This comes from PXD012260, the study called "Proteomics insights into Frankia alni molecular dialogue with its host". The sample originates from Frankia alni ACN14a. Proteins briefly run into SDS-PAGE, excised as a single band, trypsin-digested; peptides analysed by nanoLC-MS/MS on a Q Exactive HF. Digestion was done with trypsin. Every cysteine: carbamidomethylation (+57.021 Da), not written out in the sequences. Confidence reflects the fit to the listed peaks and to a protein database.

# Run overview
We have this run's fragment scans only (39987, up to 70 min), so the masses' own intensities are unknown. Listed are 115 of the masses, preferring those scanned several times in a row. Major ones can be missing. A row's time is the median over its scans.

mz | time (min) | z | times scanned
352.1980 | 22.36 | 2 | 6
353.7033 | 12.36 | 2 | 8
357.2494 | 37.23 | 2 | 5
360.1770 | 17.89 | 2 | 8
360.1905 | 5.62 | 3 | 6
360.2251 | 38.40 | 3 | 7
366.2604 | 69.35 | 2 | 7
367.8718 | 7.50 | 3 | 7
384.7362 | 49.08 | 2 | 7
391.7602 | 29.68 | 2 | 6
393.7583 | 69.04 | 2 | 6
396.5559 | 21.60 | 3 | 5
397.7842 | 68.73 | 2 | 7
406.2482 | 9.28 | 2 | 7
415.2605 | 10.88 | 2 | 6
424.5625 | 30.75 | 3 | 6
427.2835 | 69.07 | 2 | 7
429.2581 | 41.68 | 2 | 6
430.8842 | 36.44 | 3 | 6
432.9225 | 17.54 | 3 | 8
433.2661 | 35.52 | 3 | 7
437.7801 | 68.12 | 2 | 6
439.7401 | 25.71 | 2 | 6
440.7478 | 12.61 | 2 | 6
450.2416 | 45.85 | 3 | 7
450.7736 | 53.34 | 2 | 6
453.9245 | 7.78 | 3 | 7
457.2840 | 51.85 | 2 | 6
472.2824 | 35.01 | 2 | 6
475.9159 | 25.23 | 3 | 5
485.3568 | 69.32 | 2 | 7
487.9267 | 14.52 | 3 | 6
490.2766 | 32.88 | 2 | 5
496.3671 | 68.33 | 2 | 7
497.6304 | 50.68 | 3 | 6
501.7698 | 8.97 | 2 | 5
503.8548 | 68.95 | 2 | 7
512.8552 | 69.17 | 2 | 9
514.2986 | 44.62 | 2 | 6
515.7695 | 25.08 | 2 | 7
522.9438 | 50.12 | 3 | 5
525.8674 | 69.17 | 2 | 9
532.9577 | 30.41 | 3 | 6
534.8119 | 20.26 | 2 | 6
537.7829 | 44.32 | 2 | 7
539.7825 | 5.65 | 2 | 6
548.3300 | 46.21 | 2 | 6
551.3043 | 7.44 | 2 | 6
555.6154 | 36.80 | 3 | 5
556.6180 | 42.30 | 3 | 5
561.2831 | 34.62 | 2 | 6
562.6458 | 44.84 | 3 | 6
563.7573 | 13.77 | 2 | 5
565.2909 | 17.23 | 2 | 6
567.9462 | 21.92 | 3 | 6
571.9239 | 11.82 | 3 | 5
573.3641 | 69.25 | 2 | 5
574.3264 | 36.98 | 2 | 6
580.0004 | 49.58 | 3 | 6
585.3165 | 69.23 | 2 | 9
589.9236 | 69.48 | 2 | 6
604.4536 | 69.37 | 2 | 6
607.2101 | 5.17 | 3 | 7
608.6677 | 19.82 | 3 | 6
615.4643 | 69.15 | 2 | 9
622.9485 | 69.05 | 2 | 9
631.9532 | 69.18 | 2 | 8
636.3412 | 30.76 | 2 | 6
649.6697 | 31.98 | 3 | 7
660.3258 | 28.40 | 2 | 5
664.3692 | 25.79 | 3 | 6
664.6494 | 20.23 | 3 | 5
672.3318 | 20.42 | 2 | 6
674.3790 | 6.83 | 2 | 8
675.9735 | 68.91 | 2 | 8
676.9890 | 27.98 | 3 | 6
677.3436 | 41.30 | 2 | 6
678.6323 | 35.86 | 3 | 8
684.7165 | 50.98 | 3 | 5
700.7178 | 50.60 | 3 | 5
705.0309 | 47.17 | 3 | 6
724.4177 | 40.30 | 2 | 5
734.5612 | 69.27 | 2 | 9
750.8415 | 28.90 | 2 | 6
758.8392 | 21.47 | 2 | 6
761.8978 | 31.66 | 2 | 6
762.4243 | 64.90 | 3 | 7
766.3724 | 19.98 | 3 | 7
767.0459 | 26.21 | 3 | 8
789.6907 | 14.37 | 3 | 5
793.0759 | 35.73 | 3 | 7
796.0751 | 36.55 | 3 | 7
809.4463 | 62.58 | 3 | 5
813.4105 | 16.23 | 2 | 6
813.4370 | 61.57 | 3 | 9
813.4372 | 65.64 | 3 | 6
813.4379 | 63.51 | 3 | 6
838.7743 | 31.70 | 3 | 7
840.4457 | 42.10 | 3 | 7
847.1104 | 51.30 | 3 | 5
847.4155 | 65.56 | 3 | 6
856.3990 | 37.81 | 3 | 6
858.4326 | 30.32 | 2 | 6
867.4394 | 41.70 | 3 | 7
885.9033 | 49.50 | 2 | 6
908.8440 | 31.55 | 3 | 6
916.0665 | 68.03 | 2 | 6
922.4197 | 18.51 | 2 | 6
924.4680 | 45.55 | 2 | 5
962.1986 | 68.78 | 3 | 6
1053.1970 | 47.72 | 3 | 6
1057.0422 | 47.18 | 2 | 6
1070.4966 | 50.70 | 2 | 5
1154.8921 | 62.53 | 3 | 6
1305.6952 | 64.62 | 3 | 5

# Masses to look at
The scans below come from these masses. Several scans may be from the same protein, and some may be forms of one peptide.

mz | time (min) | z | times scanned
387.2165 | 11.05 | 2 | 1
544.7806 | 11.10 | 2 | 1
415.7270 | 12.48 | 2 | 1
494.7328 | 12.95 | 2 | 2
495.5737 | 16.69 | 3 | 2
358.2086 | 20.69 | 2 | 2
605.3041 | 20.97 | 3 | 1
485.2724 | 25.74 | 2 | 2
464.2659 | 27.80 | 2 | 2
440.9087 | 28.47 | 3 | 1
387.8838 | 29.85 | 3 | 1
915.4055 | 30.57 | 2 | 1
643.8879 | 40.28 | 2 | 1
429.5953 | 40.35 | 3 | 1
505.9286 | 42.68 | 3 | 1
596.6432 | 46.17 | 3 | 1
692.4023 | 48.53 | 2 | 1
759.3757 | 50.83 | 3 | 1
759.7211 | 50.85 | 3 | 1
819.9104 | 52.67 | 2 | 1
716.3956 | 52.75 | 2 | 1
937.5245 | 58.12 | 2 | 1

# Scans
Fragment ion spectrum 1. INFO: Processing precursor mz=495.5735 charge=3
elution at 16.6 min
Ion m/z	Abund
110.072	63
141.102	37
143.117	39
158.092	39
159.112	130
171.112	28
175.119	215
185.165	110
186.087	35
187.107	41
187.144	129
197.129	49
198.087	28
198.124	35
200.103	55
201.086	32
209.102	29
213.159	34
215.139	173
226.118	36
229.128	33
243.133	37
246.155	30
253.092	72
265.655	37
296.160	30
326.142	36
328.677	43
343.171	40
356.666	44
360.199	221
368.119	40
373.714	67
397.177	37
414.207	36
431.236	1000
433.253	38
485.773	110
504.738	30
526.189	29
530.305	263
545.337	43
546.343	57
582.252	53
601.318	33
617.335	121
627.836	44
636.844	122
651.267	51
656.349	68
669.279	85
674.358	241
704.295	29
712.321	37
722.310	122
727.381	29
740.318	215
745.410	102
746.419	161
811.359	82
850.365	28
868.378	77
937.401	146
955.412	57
Interpretation: TLDHDSAAGSVANAR
Confidence: secure, 99%
Ion assignments: y1 175.119; y2 246.155; y3 360.199; y4 431.236; y5 530.305; y5^2+ 265.655; y6 617.335; y7 674.358; b2 215.139; b5 582.252; b6 669.279; b7 740.318; b8 811.359; b9 868.378; b10 955.412; y1-NH3 158.092; y2-NH3 229.128; y3-NH3 343.171; y4-NH3 414.207; y7-H2O 656.349; y7-H2O^2+ 328.677; y8-H2O 727.381; b2-H2O 197.129; b6-H2O 651.267; b6-H2O^2+ 326.142; b7-H2O 722.310; b8-H2O^2+ 397.177; b9-H2O 850.365; b10-H2O 937.401; a2 187.144; a7 712.321; internal-VA-CO 143.117; internal-SV-CO 159.112; internal-VA 171.112; internal-AN 186.087; internal-SV 187.107; internal-AAG 200.103; internal-DH 253.092; internal-DHD 368.119; imm(H) 110.072

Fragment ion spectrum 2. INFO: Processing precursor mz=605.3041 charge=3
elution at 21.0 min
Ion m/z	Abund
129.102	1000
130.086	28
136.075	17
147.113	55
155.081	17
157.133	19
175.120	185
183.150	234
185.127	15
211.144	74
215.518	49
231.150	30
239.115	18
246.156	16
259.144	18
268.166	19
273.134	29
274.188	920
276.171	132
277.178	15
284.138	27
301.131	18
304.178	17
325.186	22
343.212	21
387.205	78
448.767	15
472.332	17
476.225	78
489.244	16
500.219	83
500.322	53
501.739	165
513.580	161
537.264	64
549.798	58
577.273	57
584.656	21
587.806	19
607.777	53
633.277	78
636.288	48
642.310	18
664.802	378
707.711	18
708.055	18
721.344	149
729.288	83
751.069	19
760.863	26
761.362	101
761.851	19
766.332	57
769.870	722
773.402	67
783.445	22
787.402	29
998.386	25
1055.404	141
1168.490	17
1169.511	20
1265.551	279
Interpretation: FKPLGGPDGGDGGRGGDVR
Confidence: secure, 99%
Ion assignments: y1 175.120; y2 274.188; y8 773.402; y8^2+ 387.205; y11^2+ 501.739; y13^2+ 607.777; y14^2+ 636.288; y15^2+ 664.802; y16^2+ 721.344; y17^2+ 769.870; y17^3+ 513.580; b2 276.171; y17-H2O^2+ 760.863; y17-NH3^2+ 761.362; b2-NH3 259.144; b17-H2O^2+ 761.851; internal-GP 155.081; internal-PL-CO 183.150; internal-PL 211.144; internal-PLG 268.166; internal-PLGG 325.186; internal-PLGGPD 537.264

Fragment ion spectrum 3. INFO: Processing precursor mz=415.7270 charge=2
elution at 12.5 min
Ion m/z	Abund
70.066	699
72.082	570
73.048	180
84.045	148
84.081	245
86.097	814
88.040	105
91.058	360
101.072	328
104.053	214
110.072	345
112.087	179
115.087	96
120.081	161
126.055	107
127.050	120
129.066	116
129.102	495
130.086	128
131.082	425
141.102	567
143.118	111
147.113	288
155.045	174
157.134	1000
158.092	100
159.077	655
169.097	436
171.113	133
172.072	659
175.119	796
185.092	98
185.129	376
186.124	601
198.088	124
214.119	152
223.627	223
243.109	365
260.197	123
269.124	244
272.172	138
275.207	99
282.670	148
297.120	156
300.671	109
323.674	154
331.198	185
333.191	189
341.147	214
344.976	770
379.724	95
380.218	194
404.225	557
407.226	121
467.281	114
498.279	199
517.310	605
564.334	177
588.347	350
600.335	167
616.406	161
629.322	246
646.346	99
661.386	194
Interpretation: GNAALASAR
Confidence: secure, 99%
Ion assignments: y1 175.119; y3 333.191; y4 404.225; y5 517.310; y6 588.347; b2 172.072; b3 243.109; y1-NH3 158.092; b2-NH3 155.045; b4-NH3 297.120; imm(L/I) 86.097; imm(R-NH3) 112.087

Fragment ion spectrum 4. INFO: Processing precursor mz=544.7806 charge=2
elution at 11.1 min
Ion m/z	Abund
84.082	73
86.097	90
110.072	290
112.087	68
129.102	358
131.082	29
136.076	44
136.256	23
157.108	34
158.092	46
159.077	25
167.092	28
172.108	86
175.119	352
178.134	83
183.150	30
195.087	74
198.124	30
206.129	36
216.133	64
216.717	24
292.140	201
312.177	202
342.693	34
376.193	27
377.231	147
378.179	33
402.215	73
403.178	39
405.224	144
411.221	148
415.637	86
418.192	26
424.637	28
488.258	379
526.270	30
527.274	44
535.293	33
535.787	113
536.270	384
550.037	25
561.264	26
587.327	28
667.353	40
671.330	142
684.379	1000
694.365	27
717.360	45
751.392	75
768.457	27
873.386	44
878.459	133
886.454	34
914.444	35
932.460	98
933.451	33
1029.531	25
Interpretation: RGSAPGPAGYR
Confidence: probable, 90%
Ion assignments: y1 175.119; y7 717.360; y10 932.460; b6 526.270; b8 694.365; b9 751.392; b9^2+ 376.193; b10 914.444; y1-H2O 157.108; y1-NH3 158.092; y3-NH3 378.179; a10 886.454; precursor-H2O^2+ 535.787; precursor-NH3^2+ 536.270; imm(R-NH3) 112.087; imm(Y) 136.076
Another precursor seems to contribute: LPGHPVGQQR, charge 2, m/z 544.80; its peaks: b4 405.224; y4 488.258; y5 587.327; y6 684.379; y8 878.459

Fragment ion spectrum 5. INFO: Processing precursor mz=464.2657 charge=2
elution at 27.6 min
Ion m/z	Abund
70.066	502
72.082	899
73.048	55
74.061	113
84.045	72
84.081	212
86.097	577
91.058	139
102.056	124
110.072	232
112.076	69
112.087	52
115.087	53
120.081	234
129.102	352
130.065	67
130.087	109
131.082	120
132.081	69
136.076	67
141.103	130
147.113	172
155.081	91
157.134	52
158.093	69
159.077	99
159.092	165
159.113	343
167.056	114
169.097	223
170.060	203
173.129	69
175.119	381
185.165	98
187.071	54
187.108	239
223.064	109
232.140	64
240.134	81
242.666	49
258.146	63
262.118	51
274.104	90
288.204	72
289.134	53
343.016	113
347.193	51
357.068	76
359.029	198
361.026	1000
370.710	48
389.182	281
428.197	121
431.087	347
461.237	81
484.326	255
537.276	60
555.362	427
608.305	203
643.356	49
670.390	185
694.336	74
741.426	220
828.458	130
Interpretation: VSADAPLVR
Confidence: secure, 99%
Ion assignments: y1 175.119; y4 484.326; y4^2+ 242.666; y5 555.362; y6 670.390; y7 741.426; y8 828.458; b2 187.108; b3 258.146; y1-NH3 158.093; b2-H2O 169.097; b3-H2O 240.134; a2 159.113; internal-SA-CO 131.082; internal-SA 159.077; internal-AD 187.071; internal-SAD 274.104; imm(P) 70.066; imm(V) 72.082; imm(L/I) 86.097; imm(R-NH3) 112.087

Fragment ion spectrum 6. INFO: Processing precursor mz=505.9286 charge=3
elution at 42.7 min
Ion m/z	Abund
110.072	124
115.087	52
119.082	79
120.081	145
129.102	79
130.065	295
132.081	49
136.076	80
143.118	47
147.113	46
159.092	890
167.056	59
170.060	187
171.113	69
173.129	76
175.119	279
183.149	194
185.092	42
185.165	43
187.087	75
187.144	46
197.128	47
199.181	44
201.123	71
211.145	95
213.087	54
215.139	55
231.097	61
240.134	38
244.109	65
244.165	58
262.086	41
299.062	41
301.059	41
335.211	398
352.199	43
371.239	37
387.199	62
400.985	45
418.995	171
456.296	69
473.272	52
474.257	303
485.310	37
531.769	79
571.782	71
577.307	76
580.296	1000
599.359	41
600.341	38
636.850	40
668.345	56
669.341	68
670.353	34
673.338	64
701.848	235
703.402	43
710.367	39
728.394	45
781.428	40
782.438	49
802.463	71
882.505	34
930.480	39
Interpretation: LGWPDYDGRPALR
Confidence: secure, 99%
Ion assignments: y1 175.119; y4 456.296; y6^2+ 335.211; y8^2+ 474.257; y9^2+ 531.769; y10^2+ 580.296; y10^3+ 387.199; y11^2+ 673.338; y12^2+ 701.848; b2 171.113; y8-NH3 930.480; y10-NH3^2+ 571.782; a2 143.118; internal-PD-CO 185.092; internal-PD 213.087; internal-GW 244.109; imm(Y) 136.076; imm(W) 159.092

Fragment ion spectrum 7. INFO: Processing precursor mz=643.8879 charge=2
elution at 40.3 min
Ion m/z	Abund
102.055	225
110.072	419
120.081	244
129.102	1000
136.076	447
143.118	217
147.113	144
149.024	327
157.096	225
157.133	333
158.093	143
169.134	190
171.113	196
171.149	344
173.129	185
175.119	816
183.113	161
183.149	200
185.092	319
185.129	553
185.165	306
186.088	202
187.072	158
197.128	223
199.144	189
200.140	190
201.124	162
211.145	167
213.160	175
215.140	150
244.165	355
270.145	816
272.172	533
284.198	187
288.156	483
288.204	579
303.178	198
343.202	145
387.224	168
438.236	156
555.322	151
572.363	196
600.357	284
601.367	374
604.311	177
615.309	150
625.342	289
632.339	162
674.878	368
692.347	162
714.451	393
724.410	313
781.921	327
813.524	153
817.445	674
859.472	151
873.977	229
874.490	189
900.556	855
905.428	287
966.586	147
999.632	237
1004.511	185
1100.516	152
Interpretation: SSLVSVLSAAKPK
Confidence: secure, 99%
Ion assignments: y1 147.113; y2 244.165; y6 601.367; y7 714.451; y8 813.524; y9 900.556; y10 999.632; b3 288.156; b4 387.224; y1-H2O 129.102; b3-H2O 270.145; b6-H2O 555.322

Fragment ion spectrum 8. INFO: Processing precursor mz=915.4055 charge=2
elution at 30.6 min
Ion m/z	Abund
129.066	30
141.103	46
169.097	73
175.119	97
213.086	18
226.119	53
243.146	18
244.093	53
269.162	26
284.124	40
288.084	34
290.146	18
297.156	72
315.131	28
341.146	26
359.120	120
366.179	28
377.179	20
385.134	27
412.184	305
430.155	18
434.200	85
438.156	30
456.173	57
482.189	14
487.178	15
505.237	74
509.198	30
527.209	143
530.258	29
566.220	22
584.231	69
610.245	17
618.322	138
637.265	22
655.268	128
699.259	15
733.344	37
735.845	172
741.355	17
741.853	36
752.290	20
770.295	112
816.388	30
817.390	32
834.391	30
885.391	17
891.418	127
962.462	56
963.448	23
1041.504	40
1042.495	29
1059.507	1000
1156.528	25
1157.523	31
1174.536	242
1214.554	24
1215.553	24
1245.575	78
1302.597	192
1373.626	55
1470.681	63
Interpretation: unassigned

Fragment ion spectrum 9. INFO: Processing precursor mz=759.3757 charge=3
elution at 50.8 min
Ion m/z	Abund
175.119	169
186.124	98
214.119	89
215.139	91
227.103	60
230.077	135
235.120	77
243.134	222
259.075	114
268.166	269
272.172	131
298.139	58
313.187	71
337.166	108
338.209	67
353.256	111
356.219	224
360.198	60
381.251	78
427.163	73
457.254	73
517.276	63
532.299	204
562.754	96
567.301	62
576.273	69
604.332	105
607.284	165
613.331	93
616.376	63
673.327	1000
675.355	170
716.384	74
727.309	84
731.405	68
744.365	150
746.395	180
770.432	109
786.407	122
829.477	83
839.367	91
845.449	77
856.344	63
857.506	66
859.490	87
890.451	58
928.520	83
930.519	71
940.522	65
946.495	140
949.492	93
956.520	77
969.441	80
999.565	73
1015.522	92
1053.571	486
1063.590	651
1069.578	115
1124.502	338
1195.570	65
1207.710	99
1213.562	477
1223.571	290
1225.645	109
Interpretation: AGDHPPYTVADVPGLIPGASEGR
Confidence: probable, 90%
Ion assignments: y1 175.119; y6 576.273; y7 673.327; y7^2+ 337.166; y8 786.407; y10 956.520; y11 1053.571; b8 839.367; b11 1124.502; b11^2+ 562.754; b12 1223.571; a12 1195.570; internal-PGL 268.166; internal-PGLI 381.251

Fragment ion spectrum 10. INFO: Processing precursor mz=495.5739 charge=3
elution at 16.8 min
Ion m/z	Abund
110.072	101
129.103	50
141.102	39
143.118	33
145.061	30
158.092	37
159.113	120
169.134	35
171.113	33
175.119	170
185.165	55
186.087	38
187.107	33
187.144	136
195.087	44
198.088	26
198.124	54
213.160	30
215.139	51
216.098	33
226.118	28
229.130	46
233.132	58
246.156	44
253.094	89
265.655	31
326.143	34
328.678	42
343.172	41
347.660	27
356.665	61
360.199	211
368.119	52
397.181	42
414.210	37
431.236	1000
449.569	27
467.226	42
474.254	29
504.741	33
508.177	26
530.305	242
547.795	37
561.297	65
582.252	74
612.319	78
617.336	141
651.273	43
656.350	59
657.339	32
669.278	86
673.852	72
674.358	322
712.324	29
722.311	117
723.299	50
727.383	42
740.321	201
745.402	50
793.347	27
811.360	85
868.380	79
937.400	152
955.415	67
Same precursor as scan 1 and at about the same time. The peaks in common include that scan's y1, y2, y3, y4, y5, y5^2+, y6 and y7.
Interpretation: TLDHDSAAGSVANAR
Confidence: secure, 99%
Ion assignments: y1 175.119; y2 246.156; y3 360.199; y4 431.236; y5 530.305; y5^2+ 265.655; y6 617.336; y7 674.358; y8 745.402; b2 215.139; b4 467.226; b5 582.252; b6 669.278; b7 740.321; b8 811.360; b9 868.380; b10 955.415; y1-NH3 158.092; y2-NH3 229.130; y3-NH3 343.172; y4-NH3 414.210; y7-H2O 656.350; y7-H2O^2+ 328.678; y8-H2O 727.383; b6-H2O 651.273; b6-H2O^2+ 326.143; b7-H2O 722.311; b8-H2O 793.347; b8-H2O^2+ 397.181; b10-H2O 937.400; a2 187.144; a7 712.324; internal-VA-CO 143.118; internal-GS 145.061; internal-SV-CO 159.113; internal-VA 171.113; internal-AN 186.087; internal-SV 187.107; internal-AGS-H2O 198.088; internal-AGS 216.098; internal-DH 253.094; internal-DHD 368.119; imm(H) 110.072

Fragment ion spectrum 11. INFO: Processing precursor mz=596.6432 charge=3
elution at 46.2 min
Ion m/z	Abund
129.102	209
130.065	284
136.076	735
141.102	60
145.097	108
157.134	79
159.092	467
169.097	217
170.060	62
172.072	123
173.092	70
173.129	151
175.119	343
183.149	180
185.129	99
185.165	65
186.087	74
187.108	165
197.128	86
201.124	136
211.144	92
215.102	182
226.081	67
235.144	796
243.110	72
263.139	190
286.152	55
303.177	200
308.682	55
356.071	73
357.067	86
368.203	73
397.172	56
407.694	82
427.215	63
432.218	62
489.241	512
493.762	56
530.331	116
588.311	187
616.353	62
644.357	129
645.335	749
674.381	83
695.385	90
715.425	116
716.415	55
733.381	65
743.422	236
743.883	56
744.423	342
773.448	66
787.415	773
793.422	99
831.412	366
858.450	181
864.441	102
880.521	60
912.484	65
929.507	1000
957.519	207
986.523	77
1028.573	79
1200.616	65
Interpretation: VDPNRIYVWGVGEGAR
Confidence: secure, 99%
Ion assignments: y1 175.119; y3 303.177; y4 432.218; y5 489.241; y6 588.311; y7 645.335; y8 831.412; y14^2+ 787.415; b2 215.102; b6 695.385; b7 858.450; b8 957.519; b10 1200.616; y3-NH3 286.152; y8-NH3^2+ 407.694; a2 187.108; internal-PNR 368.203; internal-PNRIY 644.357; internal-PNRIYV 743.422; imm(Y) 136.076; imm(W) 159.092
Another precursor seems to contribute: YVGQVDELLR, charge 2, m/z 596.32; its peaks: b2 263.139; y4 530.331; y6 744.423; y8 929.507; y9 1028.573

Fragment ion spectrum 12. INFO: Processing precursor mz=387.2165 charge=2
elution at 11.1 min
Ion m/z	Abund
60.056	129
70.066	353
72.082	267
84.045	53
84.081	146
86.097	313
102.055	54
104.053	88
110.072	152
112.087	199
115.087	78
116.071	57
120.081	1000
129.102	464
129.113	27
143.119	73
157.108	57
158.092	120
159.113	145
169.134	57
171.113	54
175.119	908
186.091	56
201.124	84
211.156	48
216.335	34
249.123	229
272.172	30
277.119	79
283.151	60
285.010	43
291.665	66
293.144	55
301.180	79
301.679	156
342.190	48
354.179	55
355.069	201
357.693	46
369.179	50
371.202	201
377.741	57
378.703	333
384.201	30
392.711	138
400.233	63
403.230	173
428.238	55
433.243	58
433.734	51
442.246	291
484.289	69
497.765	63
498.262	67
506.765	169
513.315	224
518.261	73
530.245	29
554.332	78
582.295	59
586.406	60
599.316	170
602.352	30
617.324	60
Interpretation: unidentified

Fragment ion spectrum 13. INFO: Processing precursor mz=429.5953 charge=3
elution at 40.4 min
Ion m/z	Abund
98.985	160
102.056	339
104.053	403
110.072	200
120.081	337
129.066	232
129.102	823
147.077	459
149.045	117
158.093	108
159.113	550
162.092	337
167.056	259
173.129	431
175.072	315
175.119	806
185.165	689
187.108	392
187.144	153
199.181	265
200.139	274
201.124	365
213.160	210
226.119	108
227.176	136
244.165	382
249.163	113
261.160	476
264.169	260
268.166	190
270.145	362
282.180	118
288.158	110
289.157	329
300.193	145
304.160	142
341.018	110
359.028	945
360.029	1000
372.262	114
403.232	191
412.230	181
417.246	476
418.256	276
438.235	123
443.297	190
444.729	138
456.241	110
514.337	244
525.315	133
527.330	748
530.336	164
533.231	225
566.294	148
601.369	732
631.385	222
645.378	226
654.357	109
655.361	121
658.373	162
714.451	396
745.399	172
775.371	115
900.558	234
The same neutral mass as scan 7, in a different charge state and at about the same time. Recurring here: that scan's b3, y2, y6, y7 and y9.
Interpretation: SSLVSVLSAAKPK
Confidence: secure, 99%
Ion assignments: y2 244.165; y3 372.262; y4 443.297; y5 514.337; y6 601.369; y7 714.451; y9 900.558; b2 175.072; b3 288.158; y1-H2O 129.102; b3-H2O 270.145; b5-H2O 456.241; a2 147.077
Another precursor seems to contribute: GRPTLETILER, charge 3, m/z 428.91; its peaks: y1 175.119; y2 304.160; b4 412.230; y3 417.246; b5 525.315; b6 654.357

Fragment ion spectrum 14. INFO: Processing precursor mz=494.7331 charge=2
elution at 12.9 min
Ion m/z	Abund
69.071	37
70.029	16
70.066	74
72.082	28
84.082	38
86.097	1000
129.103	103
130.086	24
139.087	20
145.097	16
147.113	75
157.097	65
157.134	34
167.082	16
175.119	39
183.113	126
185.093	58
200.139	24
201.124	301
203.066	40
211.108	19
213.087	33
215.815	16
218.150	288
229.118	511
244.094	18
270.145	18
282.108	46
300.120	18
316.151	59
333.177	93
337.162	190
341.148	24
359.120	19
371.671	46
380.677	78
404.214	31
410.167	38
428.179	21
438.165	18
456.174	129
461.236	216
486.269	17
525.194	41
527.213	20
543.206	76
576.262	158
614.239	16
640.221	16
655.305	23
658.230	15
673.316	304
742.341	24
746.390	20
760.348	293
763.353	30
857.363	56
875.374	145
Interpretation: IDSPDGADAK
Confidence: secure, 99%
Ion assignments: y1 147.113; y2 218.150; y3 333.177; y4 404.214; y5 461.236; y6 576.262; y7 673.316; y7^2+ 337.162; y8 760.348; y8^2+ 380.677; y9 875.374; b2 229.118; b3 316.151; y1-H2O 129.103; y1-NH3 130.086; y2-H2O 200.139; y7-H2O 655.305; y8-H2O 742.341; y8-H2O^2+ 371.671; y9-H2O 857.363; b2-H2O 211.108; a2 201.124; internal-SP-CO 157.097; internal-SP-H2O 167.082; internal-SP 185.093; internal-DS 203.066; internal-PD 213.087; internal-DGA 244.094; internal-DSP-H2O 282.108; internal-DSP 300.120; internal-PDGA 341.148; internal-DGAD 359.120; internal-PDGAD 456.174; internal-PDGADA 527.213; imm(P) 70.066; imm(K-NH3) 84.082; imm(L/I) 86.097

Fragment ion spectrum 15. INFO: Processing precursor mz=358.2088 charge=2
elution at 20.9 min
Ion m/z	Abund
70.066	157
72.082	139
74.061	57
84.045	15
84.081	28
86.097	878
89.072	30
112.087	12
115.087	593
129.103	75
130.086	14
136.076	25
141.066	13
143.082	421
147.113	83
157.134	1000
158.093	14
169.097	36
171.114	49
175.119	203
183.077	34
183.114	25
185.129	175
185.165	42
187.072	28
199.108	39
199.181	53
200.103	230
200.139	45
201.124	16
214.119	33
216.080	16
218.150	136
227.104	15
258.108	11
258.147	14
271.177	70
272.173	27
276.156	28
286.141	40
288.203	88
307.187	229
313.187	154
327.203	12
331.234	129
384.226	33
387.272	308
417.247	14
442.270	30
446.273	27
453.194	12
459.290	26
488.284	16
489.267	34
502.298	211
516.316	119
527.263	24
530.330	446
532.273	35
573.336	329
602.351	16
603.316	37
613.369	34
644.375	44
Interpretation: AAADVLR
Confidence: favoured, 80%
Next best: AAGEVLR - outside chance, 10%
Ion assignments for the first candidate: y1 175.119; y2 288.203; y3 387.272; y4 502.298; y5 573.336; y6 644.375; b2 143.082; b3 214.119; y1-NH3 158.093; y2-NH3 271.177; a2 115.087; internal-AD 187.072; internal-AAD 258.108; internal-ADV 286.141; imm(V) 72.082; imm(L/I) 86.097; imm(R-NH3) 112.087

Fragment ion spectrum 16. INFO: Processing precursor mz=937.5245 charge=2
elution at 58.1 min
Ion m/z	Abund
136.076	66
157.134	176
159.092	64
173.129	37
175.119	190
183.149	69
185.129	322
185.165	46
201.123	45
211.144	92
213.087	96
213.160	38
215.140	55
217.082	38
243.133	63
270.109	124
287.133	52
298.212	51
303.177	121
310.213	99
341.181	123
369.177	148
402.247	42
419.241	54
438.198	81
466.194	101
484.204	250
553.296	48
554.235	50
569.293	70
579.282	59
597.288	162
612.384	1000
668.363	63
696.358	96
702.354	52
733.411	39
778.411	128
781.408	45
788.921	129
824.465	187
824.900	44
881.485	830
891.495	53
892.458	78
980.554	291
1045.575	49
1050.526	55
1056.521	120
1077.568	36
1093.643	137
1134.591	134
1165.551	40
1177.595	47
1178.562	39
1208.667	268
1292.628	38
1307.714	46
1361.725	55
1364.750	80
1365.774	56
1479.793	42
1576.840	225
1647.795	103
Interpretation: ALLPDGVDLVGPDPLVGAR
Confidence: secure, 99%
Ion assignments: y1 175.119; y3 303.177; y4 402.247; y6 612.384; y8 824.465; y9 881.485; y10 980.554; y11 1093.643; y12 1208.667; y14 1364.750; y15 1479.793; y16 1576.840; y16^2+ 788.921; b2 185.129; b3 298.212; b8 781.408; a2 157.134; internal-LP-CO 183.149; internal-LV-CO 185.165; internal-LP 211.144; internal-PD 213.087; internal-LV 213.160; internal-PDG 270.109; internal-PLV 310.213; internal-PDGV 369.177; internal-PDGVD 484.204; internal-PDGVDL 597.288

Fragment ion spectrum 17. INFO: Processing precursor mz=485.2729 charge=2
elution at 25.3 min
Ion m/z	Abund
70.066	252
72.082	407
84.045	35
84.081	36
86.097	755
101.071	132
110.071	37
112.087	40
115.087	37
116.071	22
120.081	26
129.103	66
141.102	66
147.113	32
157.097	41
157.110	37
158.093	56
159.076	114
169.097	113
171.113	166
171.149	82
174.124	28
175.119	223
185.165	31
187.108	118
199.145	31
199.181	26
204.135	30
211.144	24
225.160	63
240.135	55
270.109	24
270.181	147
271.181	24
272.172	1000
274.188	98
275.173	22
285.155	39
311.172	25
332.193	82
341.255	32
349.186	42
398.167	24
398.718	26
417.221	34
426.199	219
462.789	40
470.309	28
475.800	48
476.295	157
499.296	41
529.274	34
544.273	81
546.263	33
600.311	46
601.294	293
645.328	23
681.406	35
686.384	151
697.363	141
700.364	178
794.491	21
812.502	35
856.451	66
Interpretation: unidentified

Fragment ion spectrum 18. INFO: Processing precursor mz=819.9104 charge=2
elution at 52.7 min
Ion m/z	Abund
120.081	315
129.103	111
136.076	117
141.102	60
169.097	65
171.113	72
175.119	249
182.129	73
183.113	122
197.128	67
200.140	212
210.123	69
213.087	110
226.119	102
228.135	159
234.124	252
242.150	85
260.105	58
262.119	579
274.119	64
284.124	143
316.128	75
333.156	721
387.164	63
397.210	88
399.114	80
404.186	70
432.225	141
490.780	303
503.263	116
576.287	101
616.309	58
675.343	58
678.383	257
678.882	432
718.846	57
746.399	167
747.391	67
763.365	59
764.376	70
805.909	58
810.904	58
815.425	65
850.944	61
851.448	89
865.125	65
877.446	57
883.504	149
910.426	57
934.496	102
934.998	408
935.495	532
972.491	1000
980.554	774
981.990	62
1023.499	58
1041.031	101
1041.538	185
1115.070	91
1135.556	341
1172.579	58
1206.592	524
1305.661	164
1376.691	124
Interpretation: NFAVAYPEAVGGTWR via the M+1 peak
Confidence: secure, 99%
Ion assignments: y1 175.119; y5 576.287; y7 746.399; y9 972.491; y10 1135.556; y11 1206.592; y12 1305.661; y13 1376.691; b2 262.119; b3 333.156; b4 432.225; b5 503.263; b3-NH3 316.128; a2 234.124; internal-AV 171.113; internal-AVG 228.135; internal-AVA 242.150; internal-PEAV 397.210; imm(F) 120.081; imm(Y) 136.076

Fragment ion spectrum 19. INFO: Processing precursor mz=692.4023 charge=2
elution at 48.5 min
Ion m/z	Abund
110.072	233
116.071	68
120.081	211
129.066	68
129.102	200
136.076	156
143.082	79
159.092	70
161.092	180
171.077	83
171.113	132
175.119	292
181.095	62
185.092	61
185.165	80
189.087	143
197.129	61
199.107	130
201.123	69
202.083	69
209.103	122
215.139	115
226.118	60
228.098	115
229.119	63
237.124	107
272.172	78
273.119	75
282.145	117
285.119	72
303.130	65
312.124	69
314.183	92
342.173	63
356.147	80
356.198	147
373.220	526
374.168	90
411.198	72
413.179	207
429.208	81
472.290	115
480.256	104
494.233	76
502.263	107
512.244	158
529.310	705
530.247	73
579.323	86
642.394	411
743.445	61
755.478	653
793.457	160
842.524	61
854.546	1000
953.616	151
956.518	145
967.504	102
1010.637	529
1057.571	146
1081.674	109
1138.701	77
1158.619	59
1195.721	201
Interpretation: no peptide assigned

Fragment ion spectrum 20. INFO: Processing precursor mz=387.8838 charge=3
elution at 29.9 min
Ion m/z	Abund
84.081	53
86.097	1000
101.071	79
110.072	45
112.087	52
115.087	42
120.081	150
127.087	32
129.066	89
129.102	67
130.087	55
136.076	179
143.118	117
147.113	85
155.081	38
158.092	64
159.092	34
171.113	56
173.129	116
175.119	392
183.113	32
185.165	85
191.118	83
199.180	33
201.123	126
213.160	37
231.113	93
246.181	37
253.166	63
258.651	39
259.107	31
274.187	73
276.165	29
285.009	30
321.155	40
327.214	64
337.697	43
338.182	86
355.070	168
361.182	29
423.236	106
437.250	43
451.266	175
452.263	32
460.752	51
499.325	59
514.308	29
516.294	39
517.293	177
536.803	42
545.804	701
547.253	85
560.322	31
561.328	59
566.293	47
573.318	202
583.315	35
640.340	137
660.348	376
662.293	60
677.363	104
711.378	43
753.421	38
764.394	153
Interpretation: AGLRPTDLYR
Confidence: secure, 99%
Ion assignments: y1 175.119; y2 338.182; y3 451.266; y4 566.293; y6 764.394; y7^2+ 460.752; y8^2+ 517.293; y9^2+ 545.804; b2 129.066; b7 711.378; y1-NH3 158.092; y2-NH3 321.155; y9-H2O^2+ 536.803; b4-NH3^2+ 191.118; a2 101.071; internal-GL-CO 143.118; internal-GL 171.113; internal-GLR 327.214; imm(L/I) 86.097; imm(R-NH3) 112.087; imm(Y) 136.076

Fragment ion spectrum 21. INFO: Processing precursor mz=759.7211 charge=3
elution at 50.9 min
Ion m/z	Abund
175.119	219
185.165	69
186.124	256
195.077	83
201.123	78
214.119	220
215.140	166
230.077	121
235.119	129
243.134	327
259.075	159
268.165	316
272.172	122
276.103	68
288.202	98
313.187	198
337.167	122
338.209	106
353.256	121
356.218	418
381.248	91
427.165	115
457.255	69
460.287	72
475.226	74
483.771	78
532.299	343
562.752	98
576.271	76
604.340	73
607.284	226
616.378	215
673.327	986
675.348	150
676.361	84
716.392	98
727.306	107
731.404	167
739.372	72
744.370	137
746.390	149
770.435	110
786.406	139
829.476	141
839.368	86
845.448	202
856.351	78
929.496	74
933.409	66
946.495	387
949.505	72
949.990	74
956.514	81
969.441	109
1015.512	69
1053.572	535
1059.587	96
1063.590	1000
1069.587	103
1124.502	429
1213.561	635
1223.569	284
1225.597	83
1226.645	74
Interpretation: AGDHPPYTVADVPGLIPGASEGR via the M+1 peak
Confidence: probable, 90%
Ion assignments: y1 175.119; y6 576.271; y7 673.327; y7^2+ 337.167; y8 786.406; y10 956.514; y11 1053.572; b8 839.368; b11 1124.502; b11^2+ 562.752; b12 1223.569; internal-PGL 268.165; internal-PGLI 381.248

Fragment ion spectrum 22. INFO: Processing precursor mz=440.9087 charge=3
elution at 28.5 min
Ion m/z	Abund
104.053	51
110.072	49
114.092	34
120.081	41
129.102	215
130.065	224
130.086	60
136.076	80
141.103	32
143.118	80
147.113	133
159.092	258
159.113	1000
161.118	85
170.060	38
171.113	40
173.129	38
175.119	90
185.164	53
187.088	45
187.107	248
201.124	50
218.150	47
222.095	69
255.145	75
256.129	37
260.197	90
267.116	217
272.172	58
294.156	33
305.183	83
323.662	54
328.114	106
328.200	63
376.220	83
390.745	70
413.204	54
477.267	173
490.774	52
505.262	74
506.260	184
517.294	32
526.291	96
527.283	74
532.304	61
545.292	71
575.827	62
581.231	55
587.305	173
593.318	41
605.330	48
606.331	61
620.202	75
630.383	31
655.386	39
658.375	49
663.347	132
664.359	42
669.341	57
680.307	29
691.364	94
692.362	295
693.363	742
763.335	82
Interpretation: KVSETLWTASAK
Confidence: secure, 99%
Ion assignments: y1 147.113; y2 218.150; y3 305.183; y4 376.220; y5 477.267; y6 663.347; b5 545.292; b6 658.375; y1-H2O 129.102; y1-NH3 130.086; y2-NH3 201.124; y6-NH3^2+ 323.662; b5-H2O 527.283; a6 630.383; imm(W) 159.092

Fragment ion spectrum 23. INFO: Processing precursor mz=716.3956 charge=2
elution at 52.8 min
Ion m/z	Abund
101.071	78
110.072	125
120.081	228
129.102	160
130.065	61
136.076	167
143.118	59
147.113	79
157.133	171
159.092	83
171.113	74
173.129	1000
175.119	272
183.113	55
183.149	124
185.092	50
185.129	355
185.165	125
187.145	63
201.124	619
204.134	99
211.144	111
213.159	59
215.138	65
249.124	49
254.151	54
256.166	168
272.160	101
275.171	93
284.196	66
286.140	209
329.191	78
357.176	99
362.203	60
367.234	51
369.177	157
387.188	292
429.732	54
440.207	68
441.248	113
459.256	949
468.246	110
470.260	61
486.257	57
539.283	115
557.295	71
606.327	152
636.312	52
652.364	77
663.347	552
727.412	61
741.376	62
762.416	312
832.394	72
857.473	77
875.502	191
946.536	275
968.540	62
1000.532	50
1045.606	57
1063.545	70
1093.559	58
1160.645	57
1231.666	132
Interpretation: TVADVALVGFPSAGK
Confidence: secure, 99%
Ion assignments: y1 147.113; y2 204.134; y3 275.171; y4 362.203; y5 459.256; y6 606.327; y7 663.347; y8 762.416; y9 875.502; y10 946.536; y11 1045.606; y12 1160.645; y13 1231.666; b2 201.124; b3 272.160; b4 387.188; b5 486.257; b6 557.295; y1-H2O 129.102; y5-H2O 441.248; b2-H2O 183.113; b3-H2O 254.151; b4-H2O 369.177; b5-H2O 468.246; b6-H2O 539.283; b7-H2O 652.364; a2 173.129; internal-VA-CO 143.118; internal-AL-CO 157.133; internal-VA 171.113; internal-PS 185.092; internal-AL 185.129; internal-LV-CO 185.165; internal-LV 213.159; internal-VAL 284.196; internal-VAD 286.140; internal-ADVA 357.176; imm(F) 120.081

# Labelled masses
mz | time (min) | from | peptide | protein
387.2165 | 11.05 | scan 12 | unlabelled | -
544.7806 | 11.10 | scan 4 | RGSAPGPAGYR | acetyl-CoA carboxytransferase (Q0RRK2)
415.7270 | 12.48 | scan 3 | GNAALASAR | obg
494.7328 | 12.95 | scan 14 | IDSPDGADAK | Plasmid partitioning protein (Q0RSZ0)
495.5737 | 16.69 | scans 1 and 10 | TLDHDSAAGSVANAR | Plasmid partitioning protein (Q0RSZ0)
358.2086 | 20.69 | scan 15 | AAADVLR (uncertain) | -
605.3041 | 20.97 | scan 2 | FKPLGGPDGGDGGRGGDVR | obg
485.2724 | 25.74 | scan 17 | unlabelled | -
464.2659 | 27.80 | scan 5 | VSADAPLVR | recF
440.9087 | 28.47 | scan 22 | KVSETLWTASAK | Plasmid partitioning protein (Q0RSZ0)
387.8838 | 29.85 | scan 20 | AGLRPTDLYR | acetyl-CoA carboxytransferase (Q0RRK2)
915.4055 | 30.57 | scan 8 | unlabelled | -
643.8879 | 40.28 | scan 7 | SSLVSVLSAAKPK | obg
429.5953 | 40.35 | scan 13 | SSLVSVLSAAKPK | obg
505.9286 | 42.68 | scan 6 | LGWPDYDGRPALR | acetyl-CoA carboxytransferase (Q0RRK2)
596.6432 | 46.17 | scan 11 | VDPNRIYVWGVGEGAR | Plasmid partitioning protein (Q0RSZ0)
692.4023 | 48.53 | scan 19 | unlabelled | -
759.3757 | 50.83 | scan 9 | AGDHPPYTVADVPGLIPGASEGR | obg
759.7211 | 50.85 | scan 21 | AGDHPPYTVADVPGLIPGASEGR via the M+1 peak | obg
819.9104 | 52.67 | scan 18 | NFAVAYPEAVGGTWR via the M+1 peak | Plasmid partitioning protein (Q0RSZ0)
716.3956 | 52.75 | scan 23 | TVADVALVGFPSAGK | obg
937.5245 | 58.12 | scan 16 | ALLPDGVDLVGPDPLVGAR | acetyl-CoA carboxytransferase (Q0RRK2)

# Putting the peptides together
- Scans 1, 10, 11, 14, 18 and 22: 5 peptides of Plasmid partitioning protein (FRAAL0639, Q0RSZ0). These scans cover residues 88-127, 143-158 and 206-217 of its 222 residues.
- Scans 2, 3, 7, 9, 13, 21 and 23: 5 peptides of GTPase Obg (obg, Q0RPF6). These scans cover residues 29-47, 126-134, 158-185 and 203-225 of its 544 residues.
- Scans 4, 6, 16 and 20: 4 peptides of acetyl-CoA carboxytransferase (FRAAL1154, Q0RRK2). These scans cover residues 12-24, 260-278, 332-342 and 449-458 of its 509 residues.